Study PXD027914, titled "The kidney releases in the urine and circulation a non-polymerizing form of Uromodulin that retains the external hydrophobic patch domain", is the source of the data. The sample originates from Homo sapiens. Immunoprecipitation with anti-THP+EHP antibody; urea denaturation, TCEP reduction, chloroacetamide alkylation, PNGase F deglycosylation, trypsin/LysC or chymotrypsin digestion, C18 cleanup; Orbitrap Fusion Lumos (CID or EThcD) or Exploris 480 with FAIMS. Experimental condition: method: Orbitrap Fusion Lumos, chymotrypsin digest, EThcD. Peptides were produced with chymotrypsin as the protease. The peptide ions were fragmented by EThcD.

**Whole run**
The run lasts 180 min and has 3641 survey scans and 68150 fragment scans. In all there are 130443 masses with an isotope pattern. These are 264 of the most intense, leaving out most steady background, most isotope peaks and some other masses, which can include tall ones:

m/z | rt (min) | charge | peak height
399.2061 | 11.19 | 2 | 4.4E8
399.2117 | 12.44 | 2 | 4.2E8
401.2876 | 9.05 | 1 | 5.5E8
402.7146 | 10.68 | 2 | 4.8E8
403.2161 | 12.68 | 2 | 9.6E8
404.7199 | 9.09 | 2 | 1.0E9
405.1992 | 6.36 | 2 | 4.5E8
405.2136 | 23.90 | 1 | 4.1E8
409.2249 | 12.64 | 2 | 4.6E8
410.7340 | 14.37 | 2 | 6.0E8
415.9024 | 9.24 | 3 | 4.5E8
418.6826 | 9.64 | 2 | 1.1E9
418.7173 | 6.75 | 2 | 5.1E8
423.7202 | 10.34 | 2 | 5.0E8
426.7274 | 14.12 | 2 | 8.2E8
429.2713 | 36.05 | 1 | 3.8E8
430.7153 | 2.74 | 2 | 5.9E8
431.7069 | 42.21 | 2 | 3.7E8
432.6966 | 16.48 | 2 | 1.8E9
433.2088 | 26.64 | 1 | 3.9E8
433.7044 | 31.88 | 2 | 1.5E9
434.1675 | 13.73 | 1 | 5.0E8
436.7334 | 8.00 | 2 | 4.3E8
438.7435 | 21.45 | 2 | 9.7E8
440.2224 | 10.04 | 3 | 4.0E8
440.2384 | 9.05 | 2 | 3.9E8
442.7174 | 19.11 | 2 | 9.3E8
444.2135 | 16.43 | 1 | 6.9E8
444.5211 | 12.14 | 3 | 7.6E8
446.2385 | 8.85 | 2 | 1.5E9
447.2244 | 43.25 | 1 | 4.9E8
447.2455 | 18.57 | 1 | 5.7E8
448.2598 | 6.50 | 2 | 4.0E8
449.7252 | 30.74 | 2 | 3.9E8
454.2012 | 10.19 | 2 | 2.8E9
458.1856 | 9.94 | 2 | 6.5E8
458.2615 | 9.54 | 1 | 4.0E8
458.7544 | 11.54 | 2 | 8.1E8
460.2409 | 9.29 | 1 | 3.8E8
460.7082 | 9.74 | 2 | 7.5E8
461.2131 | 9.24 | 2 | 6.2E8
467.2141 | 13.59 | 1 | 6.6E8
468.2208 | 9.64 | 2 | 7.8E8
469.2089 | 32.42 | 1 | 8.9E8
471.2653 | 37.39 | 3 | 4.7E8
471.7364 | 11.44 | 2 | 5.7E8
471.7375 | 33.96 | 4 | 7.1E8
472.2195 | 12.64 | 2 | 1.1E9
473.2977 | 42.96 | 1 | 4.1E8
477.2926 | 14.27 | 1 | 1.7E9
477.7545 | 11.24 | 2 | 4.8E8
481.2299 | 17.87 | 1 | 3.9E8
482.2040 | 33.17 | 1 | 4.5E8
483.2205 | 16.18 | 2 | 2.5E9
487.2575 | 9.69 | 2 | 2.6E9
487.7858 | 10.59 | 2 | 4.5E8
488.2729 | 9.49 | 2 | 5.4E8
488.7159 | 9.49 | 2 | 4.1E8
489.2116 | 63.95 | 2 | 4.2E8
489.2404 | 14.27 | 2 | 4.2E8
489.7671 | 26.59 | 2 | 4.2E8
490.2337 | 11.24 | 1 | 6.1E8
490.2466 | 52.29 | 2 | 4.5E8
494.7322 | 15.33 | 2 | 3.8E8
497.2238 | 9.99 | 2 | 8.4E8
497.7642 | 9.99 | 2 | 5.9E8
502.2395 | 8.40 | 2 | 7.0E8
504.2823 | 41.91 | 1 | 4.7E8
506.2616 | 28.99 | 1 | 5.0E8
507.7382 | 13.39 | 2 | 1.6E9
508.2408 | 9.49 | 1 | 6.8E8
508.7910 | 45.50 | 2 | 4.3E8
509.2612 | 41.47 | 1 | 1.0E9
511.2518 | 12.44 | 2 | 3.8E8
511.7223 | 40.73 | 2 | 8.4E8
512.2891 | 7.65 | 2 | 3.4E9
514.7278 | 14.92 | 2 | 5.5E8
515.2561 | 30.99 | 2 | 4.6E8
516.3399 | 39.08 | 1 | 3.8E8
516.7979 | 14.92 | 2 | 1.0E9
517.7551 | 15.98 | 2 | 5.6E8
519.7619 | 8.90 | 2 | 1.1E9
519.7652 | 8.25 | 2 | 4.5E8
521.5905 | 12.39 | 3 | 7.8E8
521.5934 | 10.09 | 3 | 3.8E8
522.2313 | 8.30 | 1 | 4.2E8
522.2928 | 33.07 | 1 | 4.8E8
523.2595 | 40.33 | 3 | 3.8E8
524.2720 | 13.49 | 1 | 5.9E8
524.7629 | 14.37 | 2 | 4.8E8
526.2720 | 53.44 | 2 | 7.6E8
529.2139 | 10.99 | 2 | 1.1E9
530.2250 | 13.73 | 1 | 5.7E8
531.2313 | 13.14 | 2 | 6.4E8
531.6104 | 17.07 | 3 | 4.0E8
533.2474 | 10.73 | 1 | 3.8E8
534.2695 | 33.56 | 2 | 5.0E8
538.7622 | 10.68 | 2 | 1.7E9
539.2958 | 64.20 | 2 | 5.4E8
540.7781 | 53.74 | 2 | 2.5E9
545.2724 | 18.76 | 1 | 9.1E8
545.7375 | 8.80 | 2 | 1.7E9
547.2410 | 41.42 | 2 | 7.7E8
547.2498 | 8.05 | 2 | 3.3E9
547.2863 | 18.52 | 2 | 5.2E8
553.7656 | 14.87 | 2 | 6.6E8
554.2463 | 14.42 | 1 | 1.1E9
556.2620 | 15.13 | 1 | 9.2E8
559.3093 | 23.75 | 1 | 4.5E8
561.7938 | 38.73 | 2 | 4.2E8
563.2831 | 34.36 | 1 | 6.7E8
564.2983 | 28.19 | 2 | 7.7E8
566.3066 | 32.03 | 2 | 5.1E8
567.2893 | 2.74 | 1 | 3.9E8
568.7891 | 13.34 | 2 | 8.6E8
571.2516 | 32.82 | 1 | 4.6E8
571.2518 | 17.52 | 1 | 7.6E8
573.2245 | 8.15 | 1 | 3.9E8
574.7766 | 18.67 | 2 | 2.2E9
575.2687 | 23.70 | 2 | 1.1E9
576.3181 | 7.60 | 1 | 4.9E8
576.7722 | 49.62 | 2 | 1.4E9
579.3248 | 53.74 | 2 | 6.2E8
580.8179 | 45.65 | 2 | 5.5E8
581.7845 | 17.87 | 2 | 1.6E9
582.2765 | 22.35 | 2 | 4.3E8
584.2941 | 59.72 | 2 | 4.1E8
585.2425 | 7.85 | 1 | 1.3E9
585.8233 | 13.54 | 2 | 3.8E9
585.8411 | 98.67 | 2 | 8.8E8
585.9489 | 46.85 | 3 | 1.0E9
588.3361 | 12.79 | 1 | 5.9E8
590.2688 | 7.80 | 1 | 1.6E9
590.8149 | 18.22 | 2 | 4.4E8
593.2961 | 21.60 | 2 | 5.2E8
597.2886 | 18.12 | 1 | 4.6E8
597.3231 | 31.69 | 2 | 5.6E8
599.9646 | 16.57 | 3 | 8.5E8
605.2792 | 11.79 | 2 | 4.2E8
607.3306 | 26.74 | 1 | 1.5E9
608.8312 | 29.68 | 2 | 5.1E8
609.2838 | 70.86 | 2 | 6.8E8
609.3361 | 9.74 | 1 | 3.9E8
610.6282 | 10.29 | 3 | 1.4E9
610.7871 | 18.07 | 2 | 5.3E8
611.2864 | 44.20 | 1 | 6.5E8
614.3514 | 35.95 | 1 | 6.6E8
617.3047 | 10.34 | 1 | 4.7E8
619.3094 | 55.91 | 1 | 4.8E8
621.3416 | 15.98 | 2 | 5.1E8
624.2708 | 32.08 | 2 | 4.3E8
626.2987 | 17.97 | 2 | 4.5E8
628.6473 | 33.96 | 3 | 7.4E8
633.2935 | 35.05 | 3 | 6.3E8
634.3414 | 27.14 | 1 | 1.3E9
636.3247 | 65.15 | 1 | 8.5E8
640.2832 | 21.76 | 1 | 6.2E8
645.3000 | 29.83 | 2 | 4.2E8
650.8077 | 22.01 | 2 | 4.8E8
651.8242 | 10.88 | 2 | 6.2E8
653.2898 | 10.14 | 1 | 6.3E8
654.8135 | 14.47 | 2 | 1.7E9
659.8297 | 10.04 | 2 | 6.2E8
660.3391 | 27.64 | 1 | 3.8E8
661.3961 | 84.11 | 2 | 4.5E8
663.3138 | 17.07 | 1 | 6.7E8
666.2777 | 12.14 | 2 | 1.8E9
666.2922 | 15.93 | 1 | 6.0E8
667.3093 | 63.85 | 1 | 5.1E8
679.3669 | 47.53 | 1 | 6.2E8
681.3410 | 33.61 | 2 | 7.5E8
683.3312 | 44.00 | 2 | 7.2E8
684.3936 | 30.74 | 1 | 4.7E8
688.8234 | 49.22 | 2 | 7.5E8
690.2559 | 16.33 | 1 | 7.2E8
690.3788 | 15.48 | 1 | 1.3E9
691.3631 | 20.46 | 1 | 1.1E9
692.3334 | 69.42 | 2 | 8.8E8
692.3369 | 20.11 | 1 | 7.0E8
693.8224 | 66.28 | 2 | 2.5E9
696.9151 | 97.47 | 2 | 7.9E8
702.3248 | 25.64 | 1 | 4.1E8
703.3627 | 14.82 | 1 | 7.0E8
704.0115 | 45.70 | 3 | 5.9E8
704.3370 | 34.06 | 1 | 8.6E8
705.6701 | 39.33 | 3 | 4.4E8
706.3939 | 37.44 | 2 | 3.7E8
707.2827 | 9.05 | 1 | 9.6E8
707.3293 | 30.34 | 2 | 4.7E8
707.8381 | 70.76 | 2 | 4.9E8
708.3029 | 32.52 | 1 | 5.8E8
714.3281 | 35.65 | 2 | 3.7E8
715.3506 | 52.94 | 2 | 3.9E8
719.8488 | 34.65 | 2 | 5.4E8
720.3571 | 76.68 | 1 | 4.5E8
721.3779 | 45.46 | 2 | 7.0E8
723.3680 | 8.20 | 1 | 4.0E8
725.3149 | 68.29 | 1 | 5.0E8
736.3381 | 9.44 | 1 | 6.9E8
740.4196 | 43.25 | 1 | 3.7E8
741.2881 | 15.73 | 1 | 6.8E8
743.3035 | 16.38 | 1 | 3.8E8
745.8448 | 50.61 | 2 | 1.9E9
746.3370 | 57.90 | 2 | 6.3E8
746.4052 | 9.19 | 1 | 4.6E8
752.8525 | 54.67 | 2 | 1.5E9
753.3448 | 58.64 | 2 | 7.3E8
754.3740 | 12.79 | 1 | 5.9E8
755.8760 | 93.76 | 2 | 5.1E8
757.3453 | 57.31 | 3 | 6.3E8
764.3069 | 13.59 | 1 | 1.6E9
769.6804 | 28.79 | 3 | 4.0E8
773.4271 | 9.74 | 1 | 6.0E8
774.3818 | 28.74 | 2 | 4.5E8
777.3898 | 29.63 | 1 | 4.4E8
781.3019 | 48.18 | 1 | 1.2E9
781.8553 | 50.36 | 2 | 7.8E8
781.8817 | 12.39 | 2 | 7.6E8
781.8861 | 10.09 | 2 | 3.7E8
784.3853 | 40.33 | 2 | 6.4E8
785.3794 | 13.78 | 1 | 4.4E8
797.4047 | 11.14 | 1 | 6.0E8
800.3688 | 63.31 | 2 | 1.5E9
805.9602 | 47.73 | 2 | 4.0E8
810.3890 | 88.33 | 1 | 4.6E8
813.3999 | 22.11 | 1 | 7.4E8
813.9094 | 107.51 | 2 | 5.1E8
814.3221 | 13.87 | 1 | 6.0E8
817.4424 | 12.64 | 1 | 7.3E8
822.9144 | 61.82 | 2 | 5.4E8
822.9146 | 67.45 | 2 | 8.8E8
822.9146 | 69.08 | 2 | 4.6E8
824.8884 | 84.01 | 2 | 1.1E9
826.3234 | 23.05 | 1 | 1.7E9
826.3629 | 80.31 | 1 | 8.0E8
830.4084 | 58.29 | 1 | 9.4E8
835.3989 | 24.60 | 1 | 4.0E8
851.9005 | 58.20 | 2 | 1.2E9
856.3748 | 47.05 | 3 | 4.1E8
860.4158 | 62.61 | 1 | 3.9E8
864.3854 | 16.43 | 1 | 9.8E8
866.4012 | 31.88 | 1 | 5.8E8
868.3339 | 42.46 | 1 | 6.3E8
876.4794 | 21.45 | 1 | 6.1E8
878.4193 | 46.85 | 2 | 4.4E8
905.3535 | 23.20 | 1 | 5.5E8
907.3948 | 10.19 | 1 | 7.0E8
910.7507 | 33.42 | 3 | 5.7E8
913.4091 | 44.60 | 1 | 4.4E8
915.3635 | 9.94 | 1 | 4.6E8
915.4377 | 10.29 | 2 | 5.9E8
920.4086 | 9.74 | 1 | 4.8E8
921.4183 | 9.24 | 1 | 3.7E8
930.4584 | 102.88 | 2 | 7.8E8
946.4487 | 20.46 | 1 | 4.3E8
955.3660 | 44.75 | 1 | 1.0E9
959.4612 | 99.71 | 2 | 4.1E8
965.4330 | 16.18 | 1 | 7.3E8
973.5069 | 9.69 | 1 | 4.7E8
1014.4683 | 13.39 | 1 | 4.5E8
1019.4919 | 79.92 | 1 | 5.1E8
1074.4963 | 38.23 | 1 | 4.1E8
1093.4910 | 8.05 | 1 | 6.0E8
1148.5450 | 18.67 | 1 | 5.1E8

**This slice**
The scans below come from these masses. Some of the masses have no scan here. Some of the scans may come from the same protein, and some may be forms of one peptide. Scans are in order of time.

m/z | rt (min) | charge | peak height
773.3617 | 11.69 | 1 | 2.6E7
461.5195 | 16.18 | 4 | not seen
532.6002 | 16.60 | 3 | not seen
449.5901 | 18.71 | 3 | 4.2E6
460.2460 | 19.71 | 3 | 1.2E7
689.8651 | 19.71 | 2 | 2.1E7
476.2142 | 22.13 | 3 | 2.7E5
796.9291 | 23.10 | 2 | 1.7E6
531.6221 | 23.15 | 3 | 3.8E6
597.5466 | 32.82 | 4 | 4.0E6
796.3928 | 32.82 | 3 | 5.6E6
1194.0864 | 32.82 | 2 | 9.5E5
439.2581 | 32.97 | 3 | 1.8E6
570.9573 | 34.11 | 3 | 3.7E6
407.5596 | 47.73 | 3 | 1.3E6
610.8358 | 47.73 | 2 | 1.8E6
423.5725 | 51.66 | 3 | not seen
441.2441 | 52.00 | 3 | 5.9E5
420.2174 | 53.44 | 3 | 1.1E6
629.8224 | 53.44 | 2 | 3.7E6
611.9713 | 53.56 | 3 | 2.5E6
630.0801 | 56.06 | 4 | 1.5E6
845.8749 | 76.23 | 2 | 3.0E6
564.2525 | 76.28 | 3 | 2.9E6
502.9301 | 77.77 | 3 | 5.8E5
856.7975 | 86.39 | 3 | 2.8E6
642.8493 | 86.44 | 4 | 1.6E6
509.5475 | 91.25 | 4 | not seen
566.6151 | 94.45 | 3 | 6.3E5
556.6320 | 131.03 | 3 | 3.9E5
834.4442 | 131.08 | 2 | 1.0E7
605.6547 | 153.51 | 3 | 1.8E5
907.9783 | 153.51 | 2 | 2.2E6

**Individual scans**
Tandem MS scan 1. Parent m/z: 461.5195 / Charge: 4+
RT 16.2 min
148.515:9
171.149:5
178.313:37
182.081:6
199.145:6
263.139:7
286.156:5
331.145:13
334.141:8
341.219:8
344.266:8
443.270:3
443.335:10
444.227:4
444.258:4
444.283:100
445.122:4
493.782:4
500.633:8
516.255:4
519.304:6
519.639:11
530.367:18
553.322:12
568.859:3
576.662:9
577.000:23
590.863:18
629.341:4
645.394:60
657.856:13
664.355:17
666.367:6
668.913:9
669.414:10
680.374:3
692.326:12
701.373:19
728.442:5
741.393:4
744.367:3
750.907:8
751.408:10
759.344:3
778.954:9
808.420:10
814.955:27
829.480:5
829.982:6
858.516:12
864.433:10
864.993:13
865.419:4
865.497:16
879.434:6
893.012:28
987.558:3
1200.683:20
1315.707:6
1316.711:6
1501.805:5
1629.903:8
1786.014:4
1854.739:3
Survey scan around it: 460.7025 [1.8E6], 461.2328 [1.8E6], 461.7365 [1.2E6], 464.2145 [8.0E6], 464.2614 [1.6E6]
Ion assignments: 680.374 y6, 664.355 z6, 493.782 z9^2 +KPP, 657.856 z12^2 +DRG, 701.373 z13^2 +S, 750.907 z14^2 +V, 814.955 z15^2 +K, 576.662 z16^3 +V, 199.145 b2 +VV, 344.266 c3 +VVK, 443.335 c4 +V, 530.367 c5 +S, 645.394 c6 +D, 858.516 c8 +RG, 590.863 c11^2 +KPP, 668.913 c12^2 +R, 500.633 c13^3 +Y, 778.954 c14^2 +G, 519.639 c14^3, 829.480 c15^2 +T, 553.322 c15^3, 864.993 c16^2 +A, 577.000 c16^3, 987.558 z9+H, 1200.683 z11+H, 1315.707 z12+H, 1629.903 z15+H, 171.149 a2, 669.414 c12^2 M+1, 751.408 z14^2 M+1, 829.982 c15^2 M+1, 865.497 c16^2 M+1, 1316.711 z12+H M+1
Possible identities:
#1 VVKVSDRGKPPRYGTAL (firm, 99%)
Protein: Protocadherin-1 (PCDH1, Q08174)

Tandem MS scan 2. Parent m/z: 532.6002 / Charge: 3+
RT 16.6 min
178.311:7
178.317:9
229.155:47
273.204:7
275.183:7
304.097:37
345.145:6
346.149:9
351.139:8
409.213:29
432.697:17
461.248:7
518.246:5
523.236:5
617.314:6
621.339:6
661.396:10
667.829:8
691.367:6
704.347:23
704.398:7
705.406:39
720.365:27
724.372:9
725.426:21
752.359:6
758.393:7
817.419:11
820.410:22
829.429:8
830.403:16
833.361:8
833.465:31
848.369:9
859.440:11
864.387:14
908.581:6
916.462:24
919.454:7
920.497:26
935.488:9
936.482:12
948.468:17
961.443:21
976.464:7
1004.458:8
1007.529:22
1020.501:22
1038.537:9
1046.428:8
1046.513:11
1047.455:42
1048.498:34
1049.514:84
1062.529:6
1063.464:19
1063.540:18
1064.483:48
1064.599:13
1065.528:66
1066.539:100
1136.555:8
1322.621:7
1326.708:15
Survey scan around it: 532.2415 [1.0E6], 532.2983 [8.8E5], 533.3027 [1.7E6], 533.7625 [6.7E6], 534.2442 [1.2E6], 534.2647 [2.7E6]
Ion assignments: none made
Possible identities: unidentified

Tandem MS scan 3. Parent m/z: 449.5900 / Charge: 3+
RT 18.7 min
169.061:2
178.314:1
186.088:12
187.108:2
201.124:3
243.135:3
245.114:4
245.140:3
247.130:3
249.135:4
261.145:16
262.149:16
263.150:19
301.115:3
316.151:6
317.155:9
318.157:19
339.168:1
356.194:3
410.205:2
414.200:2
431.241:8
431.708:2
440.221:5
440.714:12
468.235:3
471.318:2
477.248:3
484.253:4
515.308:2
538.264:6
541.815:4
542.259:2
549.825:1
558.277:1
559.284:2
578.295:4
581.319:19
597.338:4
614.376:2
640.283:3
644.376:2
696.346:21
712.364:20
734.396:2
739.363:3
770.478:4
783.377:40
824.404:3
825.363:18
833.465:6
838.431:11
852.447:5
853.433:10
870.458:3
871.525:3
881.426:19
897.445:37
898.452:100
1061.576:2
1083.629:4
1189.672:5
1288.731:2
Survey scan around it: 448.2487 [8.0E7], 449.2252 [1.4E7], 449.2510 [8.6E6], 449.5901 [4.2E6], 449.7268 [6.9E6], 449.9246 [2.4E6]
Ion assignments: none made
Possible identities: unknown

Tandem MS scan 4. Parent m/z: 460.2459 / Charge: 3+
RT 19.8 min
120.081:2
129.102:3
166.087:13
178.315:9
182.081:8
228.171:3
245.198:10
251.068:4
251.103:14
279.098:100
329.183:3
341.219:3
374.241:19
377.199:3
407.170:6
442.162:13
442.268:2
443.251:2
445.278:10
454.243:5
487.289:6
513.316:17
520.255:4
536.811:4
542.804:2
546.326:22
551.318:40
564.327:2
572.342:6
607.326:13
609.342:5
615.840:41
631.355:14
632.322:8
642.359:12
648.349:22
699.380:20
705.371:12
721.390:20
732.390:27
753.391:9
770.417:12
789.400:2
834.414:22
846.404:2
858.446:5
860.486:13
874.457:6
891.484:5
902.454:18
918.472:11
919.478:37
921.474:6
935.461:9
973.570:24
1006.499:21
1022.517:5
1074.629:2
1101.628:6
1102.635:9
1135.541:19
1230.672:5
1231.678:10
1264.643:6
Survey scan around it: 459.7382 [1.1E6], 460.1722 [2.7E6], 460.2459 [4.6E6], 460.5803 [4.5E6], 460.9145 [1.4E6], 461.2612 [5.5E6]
Ion assignments: 166.087 y1 +F, 721.390 y6, 1022.517 y9 +ATE, 407.170 z3 +QEF, 520.255 z4 +I, 648.349 z5 +K, 705.371 z6 +G, 834.414 z7 +E, 935.461 z8 +T, 1006.499 z9 +A, 1135.541 z10 +E, 632.322 z11^2 +K, 228.171 b2 +VK, 542.804 b10^2, 607.326 b11^2 +E, 245.198 c2 +VK, 374.241 c3 +E, 445.278 c4 +A, 546.326 c5 +T, 732.390 c7 +EG, 860.486 c8 +K, 973.570 c9 +I, 487.289 c9^2, 1101.628 c10 +Q, 551.318 c10^2, 1230.672 c11 +E, 615.840 c11^2, 1264.643 z11+H, 454.243 parent-H2O^3, 329.183 int. KEA, 120.081 imm(F)
Possible identities:
#1 VKEATEGKIQEF (firm, 99%)
Protein: Alpha-2-antiplasmin (SERPINF2, P08697)

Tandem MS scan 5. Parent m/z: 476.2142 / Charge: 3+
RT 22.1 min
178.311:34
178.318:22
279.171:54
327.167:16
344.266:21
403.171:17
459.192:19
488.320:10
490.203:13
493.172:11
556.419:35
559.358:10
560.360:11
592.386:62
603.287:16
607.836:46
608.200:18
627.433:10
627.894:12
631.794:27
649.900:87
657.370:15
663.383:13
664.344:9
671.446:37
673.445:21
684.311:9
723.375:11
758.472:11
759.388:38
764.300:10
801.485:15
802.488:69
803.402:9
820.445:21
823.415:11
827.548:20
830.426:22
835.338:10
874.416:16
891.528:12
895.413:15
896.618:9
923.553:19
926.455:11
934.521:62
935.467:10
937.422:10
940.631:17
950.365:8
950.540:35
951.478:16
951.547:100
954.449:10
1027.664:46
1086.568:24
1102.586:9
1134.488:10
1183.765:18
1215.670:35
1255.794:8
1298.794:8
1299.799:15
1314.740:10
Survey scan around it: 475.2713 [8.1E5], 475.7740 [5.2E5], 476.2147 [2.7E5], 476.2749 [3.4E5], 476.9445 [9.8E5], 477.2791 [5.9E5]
Ion assignments: 664.344 z6, 820.445 z7 +R, 935.467 z8 +D, 493.172 c4, 608.200 c5 +D, 764.300 c6 +R, 835.338 c7 +A, 950.365 c8 +D, 1134.488 c10 +LA, 631.794 c11^2 +K
Possible identities:
#1 EC(cam)ADDRADLAKY (good, 90%)
Protein: Albumin (ALB, P02768)

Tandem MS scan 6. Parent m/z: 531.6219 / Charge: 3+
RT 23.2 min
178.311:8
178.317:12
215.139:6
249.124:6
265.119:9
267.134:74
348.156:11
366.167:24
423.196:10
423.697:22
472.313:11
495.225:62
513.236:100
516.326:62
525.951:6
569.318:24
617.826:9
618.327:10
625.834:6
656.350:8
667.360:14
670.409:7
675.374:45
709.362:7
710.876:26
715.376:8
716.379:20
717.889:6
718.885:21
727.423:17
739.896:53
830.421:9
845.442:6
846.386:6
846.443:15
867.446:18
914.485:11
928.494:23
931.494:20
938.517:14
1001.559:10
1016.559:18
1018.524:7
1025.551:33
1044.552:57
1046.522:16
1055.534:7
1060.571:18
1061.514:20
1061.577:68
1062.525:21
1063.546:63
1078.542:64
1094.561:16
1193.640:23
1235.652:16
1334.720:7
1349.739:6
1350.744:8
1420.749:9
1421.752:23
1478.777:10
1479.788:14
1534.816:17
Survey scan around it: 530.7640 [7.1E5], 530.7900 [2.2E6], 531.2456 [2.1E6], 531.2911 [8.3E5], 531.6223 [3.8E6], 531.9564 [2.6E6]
Ion assignments: 1094.561 y10, 625.834 y11^2 +R, 1349.739 y12 +V, 675.374 y12^2, 718.885 y13^2 +S, 569.318 z5, 656.350 z6 +S, 867.446 z8 +NP, 1078.542 z10 +NP, 617.826 z11^2 +R, 667.360 z12^2 +V, 1420.749 z13 +S, 710.876 z13^2, 516.326 c5, 727.423 c7 +NP, 938.517 c9 +NP, 1025.551 c10 +S, 1193.640 c12 +AP, 1478.777 c14 +RE, 739.896 c14^2, 1235.652 z11+H, 1334.720 z12+H, 1421.752 z13+H, 525.951 parent-NH3^3, 423.196 int. NPNP, 618.327 z11^2 M+1, 1350.744 y12 M+1, 1479.788 c14 M+1
Possible identities:
#1 VGSVRNPNPSAPREL (firm, 99%)
Protein: Alpha-2-antiplasmin (SERPINF2, P08697)

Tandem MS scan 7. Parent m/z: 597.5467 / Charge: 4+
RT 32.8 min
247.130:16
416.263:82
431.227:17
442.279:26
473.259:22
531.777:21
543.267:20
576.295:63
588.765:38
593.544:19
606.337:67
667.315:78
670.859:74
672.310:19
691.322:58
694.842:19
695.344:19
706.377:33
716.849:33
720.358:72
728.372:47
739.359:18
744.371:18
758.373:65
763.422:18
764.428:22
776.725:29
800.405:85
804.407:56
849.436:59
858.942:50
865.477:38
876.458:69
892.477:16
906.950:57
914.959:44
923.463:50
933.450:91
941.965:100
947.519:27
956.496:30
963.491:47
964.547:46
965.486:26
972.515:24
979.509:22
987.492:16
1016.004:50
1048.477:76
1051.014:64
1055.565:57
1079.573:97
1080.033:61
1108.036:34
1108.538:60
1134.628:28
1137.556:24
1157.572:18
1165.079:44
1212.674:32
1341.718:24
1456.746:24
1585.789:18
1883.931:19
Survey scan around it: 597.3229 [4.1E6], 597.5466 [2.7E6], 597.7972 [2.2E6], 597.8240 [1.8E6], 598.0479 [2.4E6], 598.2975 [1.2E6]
Ion assignments: 431.227 y4, 972.515 y9, 744.371 y19^3, 543.267 z5, 672.310 z6 +E, 800.405 z7 +K, 956.496 z9 +VG, 1055.565 z10 +V, 606.337 z11^2 +R, 670.859 z12^2 +E, 728.372 z13^2 +D, 849.436 z15^2 +LE, 906.950 z16^2 +D, 1051.014 z18^2 +KC(cam), 1108.036 z19^2 +N, 416.263 c4, 576.295 c5 +C(cam), 691.322 c6 +D, 804.407 c7 +L, 933.450 c8 +E, 1048.477 c9 +D, 667.315 c11^2 +ER, 716.849 c12^2 +V, 858.942 c15^2 +VGK, 923.463 c16^2 +E, 987.492 c17^2 +Q, 1016.004 c18^2 +G, 1080.033 c19^2 +Q, 720.358 c19^3, 758.373 c20^3 +N, 1212.674 z11+H, 1341.718 z12+H, 1456.746 z13+H, 1585.789 z14+H, 1108.538 z19^2 M+1
Possible identities:
#1 VGNKC(cam)DLEDERVVGKEQGQNL (firm, 99%)
Protein: Ras-related protein Rap-1A (RAP1A, P62834) (or a close relative)

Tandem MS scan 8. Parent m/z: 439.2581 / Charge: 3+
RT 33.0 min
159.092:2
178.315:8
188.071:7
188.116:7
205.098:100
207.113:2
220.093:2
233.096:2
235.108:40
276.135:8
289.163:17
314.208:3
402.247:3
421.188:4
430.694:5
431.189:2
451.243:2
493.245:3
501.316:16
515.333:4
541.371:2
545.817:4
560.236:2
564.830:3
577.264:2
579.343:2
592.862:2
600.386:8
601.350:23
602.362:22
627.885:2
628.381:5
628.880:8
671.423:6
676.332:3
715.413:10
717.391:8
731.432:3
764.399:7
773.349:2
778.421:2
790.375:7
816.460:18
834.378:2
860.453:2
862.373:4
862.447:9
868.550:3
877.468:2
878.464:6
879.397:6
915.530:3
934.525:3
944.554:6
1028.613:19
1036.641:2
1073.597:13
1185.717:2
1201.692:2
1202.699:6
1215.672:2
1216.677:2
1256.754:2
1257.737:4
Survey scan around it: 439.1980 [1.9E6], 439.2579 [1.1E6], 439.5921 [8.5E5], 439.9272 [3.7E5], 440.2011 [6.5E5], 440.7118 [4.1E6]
Ion assignments: 731.432 y6, 600.386 z5, 715.413 z6 +D, 915.530 z8 +VT, 1028.613 z9 +L, 592.862 z10^2 +R, 289.163 c2 +DR, 402.247 c3 +L, 501.316 c4 +V, 602.362 c5 +T, 717.391 c6 +D, 816.460 c7 +V, 944.554 c8 +K, 1073.597 c9 +E, 1201.692 c10 +K, 601.350 c10^2, 1185.717 z10+H, 314.208 int. LVT
Possible identities:
#1 DRLVTDVKEKL (firm, 99%)
Protein: Glypican-4 (GPC4, O75487)

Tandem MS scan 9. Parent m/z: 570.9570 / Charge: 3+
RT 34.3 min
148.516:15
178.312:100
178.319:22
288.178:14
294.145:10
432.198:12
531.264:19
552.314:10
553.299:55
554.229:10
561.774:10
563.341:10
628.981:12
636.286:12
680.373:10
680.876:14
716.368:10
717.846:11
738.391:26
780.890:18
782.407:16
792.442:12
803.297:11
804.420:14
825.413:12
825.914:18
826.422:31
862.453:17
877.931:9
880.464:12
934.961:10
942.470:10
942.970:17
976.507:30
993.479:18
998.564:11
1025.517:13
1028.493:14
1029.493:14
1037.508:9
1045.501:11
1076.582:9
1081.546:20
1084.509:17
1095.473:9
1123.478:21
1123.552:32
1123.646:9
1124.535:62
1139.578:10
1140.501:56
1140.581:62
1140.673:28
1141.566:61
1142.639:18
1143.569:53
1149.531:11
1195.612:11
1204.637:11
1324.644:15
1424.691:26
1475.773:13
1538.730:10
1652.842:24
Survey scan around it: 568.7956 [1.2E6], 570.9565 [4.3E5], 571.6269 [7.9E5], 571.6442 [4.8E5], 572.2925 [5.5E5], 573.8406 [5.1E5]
Ion assignments: 636.286 z5, 1149.531 z10, 1424.691 z12 +KF, 1538.730 z13 +N, 288.178 c2 +RN, 563.341 c4 +KF, 862.453 c7 +DPS, 1076.582 c9 +LT, 1204.637 c10 +Q, 680.876 c11^2 +R, 1475.773 c12 +D, 738.391 c12^2
Possible identities:
#1 RNKFDPSLTQRDSF (good, 90%)
Protein: Alpha-2-antiplasmin (SERPINF2, P08697)

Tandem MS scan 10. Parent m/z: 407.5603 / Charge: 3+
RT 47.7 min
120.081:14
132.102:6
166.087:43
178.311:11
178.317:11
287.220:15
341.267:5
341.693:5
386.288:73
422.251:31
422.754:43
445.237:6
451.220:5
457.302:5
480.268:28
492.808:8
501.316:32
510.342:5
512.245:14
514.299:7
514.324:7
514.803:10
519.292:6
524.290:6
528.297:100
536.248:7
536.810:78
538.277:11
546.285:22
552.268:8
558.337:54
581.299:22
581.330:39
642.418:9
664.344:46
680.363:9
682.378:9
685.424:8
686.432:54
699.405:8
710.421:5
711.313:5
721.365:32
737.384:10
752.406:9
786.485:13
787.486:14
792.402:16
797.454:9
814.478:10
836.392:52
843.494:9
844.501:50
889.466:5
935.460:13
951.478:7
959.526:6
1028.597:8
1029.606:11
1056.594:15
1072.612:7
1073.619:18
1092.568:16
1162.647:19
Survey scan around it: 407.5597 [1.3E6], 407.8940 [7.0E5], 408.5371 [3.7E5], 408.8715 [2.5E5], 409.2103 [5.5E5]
Ion assignments: 166.087 y1 +F, 451.220 y4 +GDI, 552.268 y5 +T, 680.363 y6 +K, 737.384 y7 +G, 951.478 y9 +VD, 536.248 z5, 664.344 z6 +K, 721.365 z7 +G, 836.392 z8 +D, 935.460 z9 +V, 546.285 z10^2 +R, 528.297 b10^2, 287.220 c2 +LR, 386.288 c3 +V, 501.316 c4 +D, 558.337 c5 +G, 686.432 c6 +K, 787.486 c7 +T, 844.501 c8 +G, 422.754 c8^2, 959.526 c9 +D, 480.268 c9^2, 1072.612 c10 +I, 536.810 c10^2, 1092.568 z10+H, 519.292 b10-H2O^2, 685.424 c6-H, 843.494 c8-H, 341.267 a3, 120.081 imm(F)
Possible identities:
#1 LRVDGKTGDIF (firm, 99%)
Protein: Protocadherin-1 (PCDH1, Q08174)

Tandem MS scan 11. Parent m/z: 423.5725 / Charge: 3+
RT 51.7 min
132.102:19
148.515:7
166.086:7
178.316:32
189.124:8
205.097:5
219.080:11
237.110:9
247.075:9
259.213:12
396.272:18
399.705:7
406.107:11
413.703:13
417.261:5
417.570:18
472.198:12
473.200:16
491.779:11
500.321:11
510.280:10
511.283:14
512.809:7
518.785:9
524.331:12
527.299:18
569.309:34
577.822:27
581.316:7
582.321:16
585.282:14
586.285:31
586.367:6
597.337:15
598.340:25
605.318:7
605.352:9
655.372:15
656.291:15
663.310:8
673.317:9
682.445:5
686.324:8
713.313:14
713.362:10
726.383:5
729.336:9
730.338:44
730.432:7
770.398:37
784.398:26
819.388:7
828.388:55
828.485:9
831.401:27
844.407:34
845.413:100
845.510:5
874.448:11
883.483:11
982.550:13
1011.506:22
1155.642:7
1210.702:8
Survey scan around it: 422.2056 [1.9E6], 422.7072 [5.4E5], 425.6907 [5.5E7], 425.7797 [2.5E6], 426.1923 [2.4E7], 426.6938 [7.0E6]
Ion assignments: 132.102 y1 +L, 500.321 z5, 874.448 z8 +QMD, 1011.506 z9 +H, 518.785 b9^2, 569.309 b10^2 +T, 259.213 c2 +LK, 396.272 c3 +H, 524.331 c4 +Q, 655.372 c5 +M, 770.398 c6 +D, 883.483 c7 +L, 982.550 c8 +V, 491.779 c8^2, 527.299 c9^2 +A, 577.822 c10^2 +T, 417.570 parent-H2O^3
Possible identities:
#1 LKHQMDLVATL (firm, 99%)
Protein: Alpha-2-antiplasmin (SERPINF2, P08697)

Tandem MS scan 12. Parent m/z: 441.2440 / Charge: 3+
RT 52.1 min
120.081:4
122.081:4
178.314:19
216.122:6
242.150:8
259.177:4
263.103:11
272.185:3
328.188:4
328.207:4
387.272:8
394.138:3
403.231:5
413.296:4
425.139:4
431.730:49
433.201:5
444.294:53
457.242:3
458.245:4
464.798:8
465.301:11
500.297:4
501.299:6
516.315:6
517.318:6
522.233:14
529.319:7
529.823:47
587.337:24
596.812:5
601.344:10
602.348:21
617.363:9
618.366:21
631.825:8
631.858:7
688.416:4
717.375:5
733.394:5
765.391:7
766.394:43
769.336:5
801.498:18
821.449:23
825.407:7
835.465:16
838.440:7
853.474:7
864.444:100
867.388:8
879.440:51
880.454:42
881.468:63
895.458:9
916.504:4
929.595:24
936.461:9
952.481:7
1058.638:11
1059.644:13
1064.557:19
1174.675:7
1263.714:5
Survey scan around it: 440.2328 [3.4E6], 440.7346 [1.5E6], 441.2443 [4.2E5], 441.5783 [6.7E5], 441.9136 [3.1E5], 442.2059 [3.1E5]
Ion assignments: 895.458 y7, 952.481 y8 +G, 394.138 z3 +EDF, 522.233 z4 +K, 879.440 z7 +FPI, 936.461 z8 +G, 1064.557 z9 +K, 596.812 z10^2 +Q, 242.150 b2 +LQ, 259.177 c2 +LQ, 387.272 c3 +K, 444.294 c4 +G, 688.416 c6 +FP, 801.498 c7 +I, 929.595 c8 +K, 465.301 c8^2, 1058.638 c9 +E, 529.823 c9^2, 587.337 c10^2 +D, 263.103 y2-H2O, 120.081 imm(F), 1059.644 c9 M+1
Possible identities:
#1 LQKGFPIKEDF (firm, 99%)
Protein: Alpha-2-antiplasmin (SERPINF2, P08697)

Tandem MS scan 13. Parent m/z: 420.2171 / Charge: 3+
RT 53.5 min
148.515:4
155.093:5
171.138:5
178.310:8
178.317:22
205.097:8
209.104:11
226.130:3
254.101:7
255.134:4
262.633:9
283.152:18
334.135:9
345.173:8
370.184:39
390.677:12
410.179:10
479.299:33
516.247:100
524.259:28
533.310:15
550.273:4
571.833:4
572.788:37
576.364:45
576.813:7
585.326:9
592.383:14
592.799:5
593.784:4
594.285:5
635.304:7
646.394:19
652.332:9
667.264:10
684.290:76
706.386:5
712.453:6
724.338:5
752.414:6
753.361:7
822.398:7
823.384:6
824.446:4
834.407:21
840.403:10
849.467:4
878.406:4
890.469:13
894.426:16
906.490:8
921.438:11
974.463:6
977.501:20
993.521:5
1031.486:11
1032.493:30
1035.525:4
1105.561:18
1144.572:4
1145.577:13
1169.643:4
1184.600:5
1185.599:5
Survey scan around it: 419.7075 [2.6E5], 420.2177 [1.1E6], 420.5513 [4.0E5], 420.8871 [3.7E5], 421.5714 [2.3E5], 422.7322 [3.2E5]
Ion assignments: 479.299 y4, 592.383 y5 +L, 752.414 y6 +C(cam), 849.467 y7 +P, 906.490 y8 +G, 993.521 y9 +S, 576.364 z5, 890.469 z8 +GPC(cam), 977.501 z9 +S, 1105.561 z11 +AG, 209.104 b2 +HA, 410.179 b5 +GSG, 667.264 b7 +PC(cam), 334.135 b7^2, 390.677 b8^2 +L, 155.093 c1 +H, 226.130 c2 +A, 283.152 c3 +G, 370.184 c4 +S, 524.259 c6 +GP, 262.633 c6^2, 684.290 c7 +C(cam), 894.426 c9 +LP, 1031.486 c10 +H, 516.247 c10^2, 1144.572 c11 +L, 572.788 c11^2, 1035.525 z10+H
Possible identities:
#1 HAGSGPC(cam)LPHLL (firm, 99%)
Protein: Alpha-2-antiplasmin (SERPINF2, P08697)

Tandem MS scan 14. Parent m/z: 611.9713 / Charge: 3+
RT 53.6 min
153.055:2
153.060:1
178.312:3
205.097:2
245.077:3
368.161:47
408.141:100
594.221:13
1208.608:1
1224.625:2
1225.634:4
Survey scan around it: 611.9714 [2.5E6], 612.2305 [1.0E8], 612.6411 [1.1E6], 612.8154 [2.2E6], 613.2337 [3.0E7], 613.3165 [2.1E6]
Ion assignments: none made
Possible identities: unknown

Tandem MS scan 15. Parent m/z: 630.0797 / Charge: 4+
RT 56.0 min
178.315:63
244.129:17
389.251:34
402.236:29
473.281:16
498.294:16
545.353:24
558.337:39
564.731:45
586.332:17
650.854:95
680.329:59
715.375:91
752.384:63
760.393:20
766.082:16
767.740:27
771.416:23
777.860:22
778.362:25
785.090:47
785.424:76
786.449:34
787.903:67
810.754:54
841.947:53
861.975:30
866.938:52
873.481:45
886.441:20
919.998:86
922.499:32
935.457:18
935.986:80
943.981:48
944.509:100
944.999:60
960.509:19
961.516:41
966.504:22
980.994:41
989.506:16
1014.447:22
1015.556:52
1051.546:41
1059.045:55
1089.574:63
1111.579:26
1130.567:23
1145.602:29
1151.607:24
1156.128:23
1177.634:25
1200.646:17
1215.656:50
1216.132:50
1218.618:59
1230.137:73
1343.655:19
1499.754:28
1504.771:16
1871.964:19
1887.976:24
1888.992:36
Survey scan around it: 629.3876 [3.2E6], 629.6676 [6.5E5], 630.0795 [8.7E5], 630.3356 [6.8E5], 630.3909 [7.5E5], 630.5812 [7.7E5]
Ion assignments: 760.393 y13^2, 680.329 z6, 1089.574 z10, 1218.618 z11 +E, 752.384 z13^2 +RE, 787.903 z14^2 +A, 866.938 z16^2 +SA, 980.994 z18^2 +EV, 1059.045 z19^2 +R, 767.740 z21^3 +AL, 810.754 z22^3 +E, 402.236 c4, 558.337 c5 +R, 786.449 c7 +EV, 873.481 c8 +S, 1015.556 c10 +AA, 586.332 c11^2 +R, 650.854 c12^2 +E, 715.375 c13^2 +E, 841.947 c16^2 +VPG, 919.998 c17^2 +R, 766.082 c21^3, 785.090 c22^3 +G, 989.506 y9-NH3, 1504.771 z13+H, 244.129 a3, 785.424 c22^3 M+1
Possible identities:
#1 AEALREVSAAREEVPGRRGFPGY (firm, 99%)
Protein: V-type proton ATPase subunit B, brain isoform (ATP6V1B2, P21281) (or a close relative)

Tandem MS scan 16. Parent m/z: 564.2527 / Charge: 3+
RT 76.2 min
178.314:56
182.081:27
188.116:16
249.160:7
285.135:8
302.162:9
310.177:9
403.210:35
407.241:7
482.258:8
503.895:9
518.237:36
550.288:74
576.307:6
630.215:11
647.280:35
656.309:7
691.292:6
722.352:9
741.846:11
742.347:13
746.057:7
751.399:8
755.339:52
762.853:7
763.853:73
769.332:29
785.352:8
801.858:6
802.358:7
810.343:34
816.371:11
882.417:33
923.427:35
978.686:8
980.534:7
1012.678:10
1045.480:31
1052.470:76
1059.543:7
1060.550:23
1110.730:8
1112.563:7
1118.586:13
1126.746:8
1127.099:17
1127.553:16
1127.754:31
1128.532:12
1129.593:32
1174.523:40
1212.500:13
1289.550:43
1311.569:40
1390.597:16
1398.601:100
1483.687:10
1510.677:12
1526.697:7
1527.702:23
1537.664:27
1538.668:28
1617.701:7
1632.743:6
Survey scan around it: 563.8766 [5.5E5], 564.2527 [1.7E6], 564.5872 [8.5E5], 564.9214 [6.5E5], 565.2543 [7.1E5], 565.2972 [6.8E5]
Ion assignments: 182.081 y1 +Y, 310.177 y2 +K, 656.309 y5 +C(cam)VS, 785.352 y6 +E, 769.332 z6, 882.417 z7 +L, 1045.480 z8 +Y, 1174.523 z9 +E, 1289.550 z10 +D, 1390.597 z11 +T, 1537.664 z12 +F, 285.135 b2 +HF, 691.292 b11^2, 755.339 b12^2 +K, 302.162 c2 +HF, 403.210 c3 +T, 518.237 c4 +D, 647.280 c5 +E, 810.343 c6 +Y, 923.427 c7 +L, 1052.470 c8 +E, 1212.500 c9 +C(cam), 1311.569 c10 +V, 1398.601 c11 +S, 1526.697 c12 +K, 763.853 c12^2, 1538.668 z12+H
Possible identities:
#1 HFTDEYLEC(cam)VSKY (firm, 99%)
Protein: Glypican-4 (GPC4, O75487)

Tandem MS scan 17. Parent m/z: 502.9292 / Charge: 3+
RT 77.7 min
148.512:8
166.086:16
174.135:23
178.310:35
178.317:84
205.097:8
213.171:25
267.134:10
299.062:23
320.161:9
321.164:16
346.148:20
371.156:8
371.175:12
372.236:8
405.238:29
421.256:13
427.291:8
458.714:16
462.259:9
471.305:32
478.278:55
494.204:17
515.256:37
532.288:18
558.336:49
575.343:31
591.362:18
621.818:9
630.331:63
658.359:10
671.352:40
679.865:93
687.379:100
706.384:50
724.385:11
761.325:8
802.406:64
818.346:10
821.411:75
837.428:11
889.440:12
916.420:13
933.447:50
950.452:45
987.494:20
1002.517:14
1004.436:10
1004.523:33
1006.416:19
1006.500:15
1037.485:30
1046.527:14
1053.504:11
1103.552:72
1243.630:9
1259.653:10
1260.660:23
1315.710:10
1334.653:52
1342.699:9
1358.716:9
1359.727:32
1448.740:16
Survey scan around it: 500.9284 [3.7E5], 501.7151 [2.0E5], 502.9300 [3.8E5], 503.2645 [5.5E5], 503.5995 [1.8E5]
Ion assignments: 166.086 y1 +F, 421.256 y3 +RV, 478.278 y4 +G, 591.362 y5 +L, 837.428 y7 +DM, 1053.504 y9 +SE, 405.238 z3 +RVF, 462.259 z4 +G, 575.343 z5 +L, 706.384 z6 +M, 821.411 z7 +D, 950.452 z8 +E, 1037.485 z9 +S, 1334.653 z12 +TPV, 916.420 b8, 458.714 b8^2, 515.256 b9^2 +L, 621.818 b11^2 +GR, 671.352 b12^2 +V, 174.135 c1 +R, 372.236 c3 +TP, 471.305 c4 +V, 558.336 c5 +S, 687.379 c6 +E, 802.406 c7 +D, 933.447 c8 +M, 1046.527 c9 +L, 1103.552 c10 +G, 1259.653 c11 +R, 630.331 c11^2, 1358.716 c12 +V, 679.865 c12^2
Possible identities:
#1 RTPVSEDMLGRVF (firm, 99%)
Protein: V-type proton ATPase subunit B, brain isoform (ATP6V1B2, P21281) (or a close relative)

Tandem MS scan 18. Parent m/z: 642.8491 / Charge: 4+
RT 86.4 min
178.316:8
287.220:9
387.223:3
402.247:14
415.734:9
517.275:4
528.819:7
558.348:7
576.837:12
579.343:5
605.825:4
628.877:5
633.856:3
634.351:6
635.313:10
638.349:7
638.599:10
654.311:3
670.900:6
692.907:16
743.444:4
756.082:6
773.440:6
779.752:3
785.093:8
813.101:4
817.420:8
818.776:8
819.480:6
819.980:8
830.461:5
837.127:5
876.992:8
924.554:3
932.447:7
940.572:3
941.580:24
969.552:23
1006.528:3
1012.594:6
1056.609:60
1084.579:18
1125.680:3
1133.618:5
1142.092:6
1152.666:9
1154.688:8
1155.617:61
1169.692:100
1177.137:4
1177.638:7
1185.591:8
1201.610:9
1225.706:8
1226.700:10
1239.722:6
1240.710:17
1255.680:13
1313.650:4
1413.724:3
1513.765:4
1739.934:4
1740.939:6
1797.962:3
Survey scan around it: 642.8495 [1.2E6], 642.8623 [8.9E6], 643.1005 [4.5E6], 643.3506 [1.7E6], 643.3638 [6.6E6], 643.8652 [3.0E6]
Ion assignments: 1201.610 y11, 817.420 z7, 932.447 z8 +D, 1185.591 z11 +GPV, 1313.650 z12 +Q, 1513.765 z14 +TV, 1739.934 z16 +LI, 1006.528 z19^2 +NTG, 1084.579 z20^2 +R, 1142.092 z21^2 +D, 1239.722 b11, 813.101 b22^3, 287.220 c2 +RL, 402.247 c3 +D, 558.348 c4 +R, 773.440 c6 +NT, 387.223 c6^2, 830.461 c7 +G, 415.734 c7^2, 528.819 c9^2 +LI, 579.343 c10^2 +T, 628.877 c11^2 +V, 692.907 c12^2 +Q, 819.480 c15^2 +GPV, 876.992 c16^2 +D, 1133.618 c20^2, 756.082 c20^3, 1177.137 c21^2 +S, 785.093 c21^3, 818.776 c22^3 +T, 1413.724 z13+H, 1740.939 z16+H, 1797.962 z17+H, 638.349 parent-H2O^4, 638.599 parent-NH3^4, 819.980 c15^2 M+1, 1177.638 c21^2 M+1
Possible identities:
#1 RLDRNTGLITVQGPVDREDLSTL (firm, 99%)
Protein: Protocadherin-1 (PCDH1, Q08174)

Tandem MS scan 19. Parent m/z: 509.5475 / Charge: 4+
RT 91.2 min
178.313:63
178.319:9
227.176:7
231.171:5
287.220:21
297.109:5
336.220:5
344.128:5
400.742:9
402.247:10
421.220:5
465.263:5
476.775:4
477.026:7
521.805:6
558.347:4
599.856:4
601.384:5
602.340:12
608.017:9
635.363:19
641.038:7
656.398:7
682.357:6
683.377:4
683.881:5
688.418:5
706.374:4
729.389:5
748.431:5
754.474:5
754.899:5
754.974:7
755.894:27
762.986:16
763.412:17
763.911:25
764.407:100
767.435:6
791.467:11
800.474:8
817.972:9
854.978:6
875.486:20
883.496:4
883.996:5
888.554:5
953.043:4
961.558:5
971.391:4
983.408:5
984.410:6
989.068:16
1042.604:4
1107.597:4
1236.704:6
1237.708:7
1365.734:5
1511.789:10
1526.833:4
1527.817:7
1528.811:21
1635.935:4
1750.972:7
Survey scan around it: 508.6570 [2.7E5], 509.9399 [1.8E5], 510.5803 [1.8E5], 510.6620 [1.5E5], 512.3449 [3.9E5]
Ion assignments: 231.171 y2 +VL, 883.496 y15^2, 1236.704 z11, 683.377 z12^2 +E, 817.972 z14^2 +RI, 875.486 z15^2 +D, 602.340 b15^3, 635.363 b16^3 +V, 287.220 c2 +IR, 402.247 c3 +D, 558.347 c4 +R, 336.220 c5^2 +I, 800.474 c6 +E, 400.742 c6^2, 465.263 c7^2 +E, 1042.604 c8 +I, 521.805 c8^2, 599.856 c9^2 +R, 656.398 c10^2 +L, 854.978 c14^2, 608.017 c15^3 +I, 641.038 c16^3 +V, 1635.935 z14+H, 1750.972 z15+H, 683.881 z12^2 M+1, 883.996 y15^2 M+1, 1237.708 z11 M+1
Possible identities:
#1 IRDRIEEIRLEGNPIVL (firm, 99%)
Protein: Mimecan (OGN, P20774)

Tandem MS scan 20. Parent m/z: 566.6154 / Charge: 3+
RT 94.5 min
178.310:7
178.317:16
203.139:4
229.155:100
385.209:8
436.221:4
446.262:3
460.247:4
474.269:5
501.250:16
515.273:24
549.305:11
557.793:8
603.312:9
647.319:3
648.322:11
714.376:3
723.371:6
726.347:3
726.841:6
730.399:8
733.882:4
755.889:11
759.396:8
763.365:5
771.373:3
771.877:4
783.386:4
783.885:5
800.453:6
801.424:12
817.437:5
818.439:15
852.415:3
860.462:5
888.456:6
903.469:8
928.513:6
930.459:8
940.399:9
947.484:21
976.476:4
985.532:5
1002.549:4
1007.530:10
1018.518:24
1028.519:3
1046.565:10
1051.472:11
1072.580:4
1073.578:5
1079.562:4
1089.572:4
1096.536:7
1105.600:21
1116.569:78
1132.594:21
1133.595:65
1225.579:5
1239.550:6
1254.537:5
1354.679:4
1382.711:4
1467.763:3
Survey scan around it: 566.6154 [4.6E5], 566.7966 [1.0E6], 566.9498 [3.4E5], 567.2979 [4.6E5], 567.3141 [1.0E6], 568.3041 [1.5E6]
Ion assignments: 771.373 y13^2, 723.371 z6, 852.415 z7 +E, 1096.536 z9 +FP, 1225.579 z10 +E, 763.365 z13^2 +DGK, 474.269 c5, 603.312 c6 +E, 976.476 c9 +FPE, 1382.711 c13, 755.889 c14^2 +Q, 947.484 y8-H2O, 1354.679 z11+H, 771.877 y13^2 M+1
Possible identities:
#1 GVDGKEFPEVHLGQW (good, 90%)
Protein: Apolipoprotein M (APOM, O95445)

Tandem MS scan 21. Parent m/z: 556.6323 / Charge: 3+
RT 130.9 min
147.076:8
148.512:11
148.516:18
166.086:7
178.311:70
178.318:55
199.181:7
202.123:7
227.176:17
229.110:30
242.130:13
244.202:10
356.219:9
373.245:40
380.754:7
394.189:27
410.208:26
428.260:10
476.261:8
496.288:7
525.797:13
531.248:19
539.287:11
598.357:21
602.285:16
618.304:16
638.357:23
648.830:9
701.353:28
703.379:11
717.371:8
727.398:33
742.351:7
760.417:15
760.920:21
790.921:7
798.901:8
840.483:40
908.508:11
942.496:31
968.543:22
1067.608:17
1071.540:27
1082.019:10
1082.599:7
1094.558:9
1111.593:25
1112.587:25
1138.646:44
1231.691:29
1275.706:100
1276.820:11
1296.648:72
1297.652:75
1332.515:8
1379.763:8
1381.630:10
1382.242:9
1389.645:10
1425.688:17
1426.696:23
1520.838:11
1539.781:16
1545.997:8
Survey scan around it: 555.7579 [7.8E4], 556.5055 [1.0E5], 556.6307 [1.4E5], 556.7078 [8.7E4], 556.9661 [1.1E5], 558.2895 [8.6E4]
Ion assignments: 166.086 y1 +F, 410.208 y3 +FP, 618.304 y5 +AH, 717.371 y6 +V, 394.189 z3 +FPF, 531.248 z4 +H, 602.285 z5 +A, 701.353 z6 +V, 942.496 z8 +IQ, 1071.540 z9 +E, 1296.648 z11 +QP, 648.830 z11^2, 1425.688 z12 +E, 227.176 b2 +LL, 356.219 b3 +E, 703.379 b12^2, 244.202 c2 +LL, 373.245 c3 +E, 598.357 c5 +QP, 727.398 c6 +E, 840.483 c7 +I, 968.543 c8 +Q, 1067.608 c9 +V, 1138.646 c10 +A, 1275.706 c11 +H, 638.357 c11^2, 760.417 c13^2 +FP, 1297.652 z11+H, 1426.696 z12+H, 1539.781 z13+H, 199.181 a2, 760.920 c13^2 M+1
Possible identities:
#1 LLEQPEIQVAHFPF (firm, 99%)
Protein: Alpha-2-antiplasmin (SERPINF2, P08697)

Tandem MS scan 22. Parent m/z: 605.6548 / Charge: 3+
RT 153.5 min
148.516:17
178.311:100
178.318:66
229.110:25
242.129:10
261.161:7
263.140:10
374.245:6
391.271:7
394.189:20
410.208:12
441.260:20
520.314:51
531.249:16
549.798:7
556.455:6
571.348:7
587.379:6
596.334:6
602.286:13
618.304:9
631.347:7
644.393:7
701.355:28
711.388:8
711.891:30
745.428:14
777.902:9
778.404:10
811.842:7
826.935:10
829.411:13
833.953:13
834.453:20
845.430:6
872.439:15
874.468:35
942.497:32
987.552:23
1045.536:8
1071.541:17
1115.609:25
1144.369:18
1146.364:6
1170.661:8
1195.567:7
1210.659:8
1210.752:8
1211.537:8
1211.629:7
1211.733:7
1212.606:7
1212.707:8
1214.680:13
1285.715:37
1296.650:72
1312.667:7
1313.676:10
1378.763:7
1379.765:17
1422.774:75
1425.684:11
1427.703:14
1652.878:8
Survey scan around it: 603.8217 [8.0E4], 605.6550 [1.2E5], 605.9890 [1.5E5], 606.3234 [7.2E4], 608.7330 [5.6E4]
Against scan 21, the neutral mass is about 147.07 Da heavier. Shared peaks include scan 21's z3, z4, z5, z6, z8, z9, z11 and z12. Moved by the same mass: scan 21's b2 to 374.245 (b3 here), c2 to 391.271 (c3 here), c3 to 520.314 (c4 here), c5 to 745.428 (c6 here), c6 to 874.468 (c7 here).
Ion assignments: 263.140 y2 +PF, 410.208 y3 +F, 618.304 y5 +AH, 845.430 y7 +QV, 1312.667 y11, 777.902 y13^2 +LE, 394.189 z3 +FPF, 531.249 z4 +H, 602.286 z5 +A, 701.355 z6 +V, 829.411 z7 +Q, 942.497 z8 +I, 1071.541 z9 +E, 1296.650 z11 +QP, 1425.684 z12 +E, 261.161 b2 +FL, 374.245 b3 +L, 631.347 b5 +EQ, 391.271 c3 +FLL, 520.314 c4 +E, 745.428 c6 +QP, 874.468 c7 +E, 987.552 c8 +I, 1115.609 c9 +Q, 1214.680 c10 +V, 1285.715 c11 +A, 1422.774 c12 +H, 711.891 c12^2, 833.953 c14^2 +FP, 1652.878 z14+H, 778.404 y13^2 M+1, 834.453 c14^2 M+1, 1313.676 y11 M+1
Possible identities:
#1 FLLEQPEIQVAHFPF (firm, 99%)
Protein: Alpha-2-antiplasmin (SERPINF2, P08697)

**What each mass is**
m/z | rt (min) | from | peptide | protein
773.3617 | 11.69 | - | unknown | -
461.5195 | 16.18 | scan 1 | VVKVSDRGKPPRYGTAL | PCDH1
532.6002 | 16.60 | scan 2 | unknown | -
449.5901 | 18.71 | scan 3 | unknown | -
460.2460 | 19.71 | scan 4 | VKEATEGKIQEF | SERPINF2
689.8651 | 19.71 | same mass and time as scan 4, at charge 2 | VKEATEGKIQEF | SERPINF2
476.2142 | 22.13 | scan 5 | EC(cam)ADDRADLAKY | ALB
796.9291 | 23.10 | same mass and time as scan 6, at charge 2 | VGSVRNPNPSAPREL | SERPINF2
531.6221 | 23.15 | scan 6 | VGSVRNPNPSAPREL | SERPINF2
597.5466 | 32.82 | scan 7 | VGNKC(cam)DLEDERVVGKEQGQNL | RAP1A (or a close relative)
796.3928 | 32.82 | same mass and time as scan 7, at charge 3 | VGNKC(cam)DLEDERVVGKEQGQNL | RAP1A (or a close relative)
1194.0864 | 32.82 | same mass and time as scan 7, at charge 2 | VGNKC(cam)DLEDERVVGKEQGQNL | RAP1A (or a close relative)
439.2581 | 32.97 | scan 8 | DRLVTDVKEKL | GPC4
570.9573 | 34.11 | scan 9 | RNKFDPSLTQRDSF | SERPINF2
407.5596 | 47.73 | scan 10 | LRVDGKTGDIF | PCDH1
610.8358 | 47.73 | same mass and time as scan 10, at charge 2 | LRVDGKTGDIF | PCDH1
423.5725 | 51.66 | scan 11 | LKHQMDLVATL | SERPINF2
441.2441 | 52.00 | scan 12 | LQKGFPIKEDF | SERPINF2
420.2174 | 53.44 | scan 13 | HAGSGPC(cam)LPHLL | SERPINF2
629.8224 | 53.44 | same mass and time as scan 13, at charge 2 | HAGSGPC(cam)LPHLL | SERPINF2
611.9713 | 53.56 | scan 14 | unknown | -
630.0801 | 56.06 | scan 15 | AEALREVSAAREEVPGRRGFPGY | ATP6V1B2 (or a close relative)
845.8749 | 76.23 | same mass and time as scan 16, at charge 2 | HFTDEYLEC(cam)VSKY | GPC4
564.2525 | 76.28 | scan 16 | HFTDEYLEC(cam)VSKY | GPC4
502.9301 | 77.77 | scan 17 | RTPVSEDMLGRVF | ATP6V1B2 (or a close relative)
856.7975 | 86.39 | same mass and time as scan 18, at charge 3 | RLDRNTGLITVQGPVDREDLSTL | PCDH1
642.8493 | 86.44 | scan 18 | RLDRNTGLITVQGPVDREDLSTL | PCDH1
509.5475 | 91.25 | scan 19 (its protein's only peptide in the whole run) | IRDRIEEIRLEGNPIVL | OGN (rests on one peptide)
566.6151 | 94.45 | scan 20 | GVDGKEFPEVHLGQW | APOM
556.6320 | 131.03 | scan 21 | LLEQPEIQVAHFPF | SERPINF2
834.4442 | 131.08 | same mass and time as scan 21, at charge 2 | LLEQPEIQVAHFPF | SERPINF2
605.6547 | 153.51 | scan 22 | FLLEQPEIQVAHFPF | SERPINF2
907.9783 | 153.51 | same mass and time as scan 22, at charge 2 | FLLEQPEIQVAHFPF | SERPINF2

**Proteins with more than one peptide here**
- Scans 1, 10 and 18: 3 peptides of Protocadherin-1 (PCDH1, Q08174). These scans cover residues 99-109, 331-353 and 791-807 of its 1060 residues.
- Scans 4, 6, 9, 11, 12, 13, 21 and 22: 8 peptides of Alpha-2-antiplasmin (SERPINF2, P08697). These scans cover residues 137-148, 168-178, 208-219, 242-255, 278-292, 341-351 and 430-444 of its 491 residues.
- Scans 8 and 16: 2 peptides of Glypican-4 (GPC4, O75487). These scans cover residues 181-193 and 383-393 of its 556 residues.
- Scans 15 and 17: 2 peptides of V-type proton ATPase subunit B, brain isoform (ATP6V1B2, P21281). These scans cover residues 120-132 and 304-326 of its 511 residues. Each could also come from a close relative.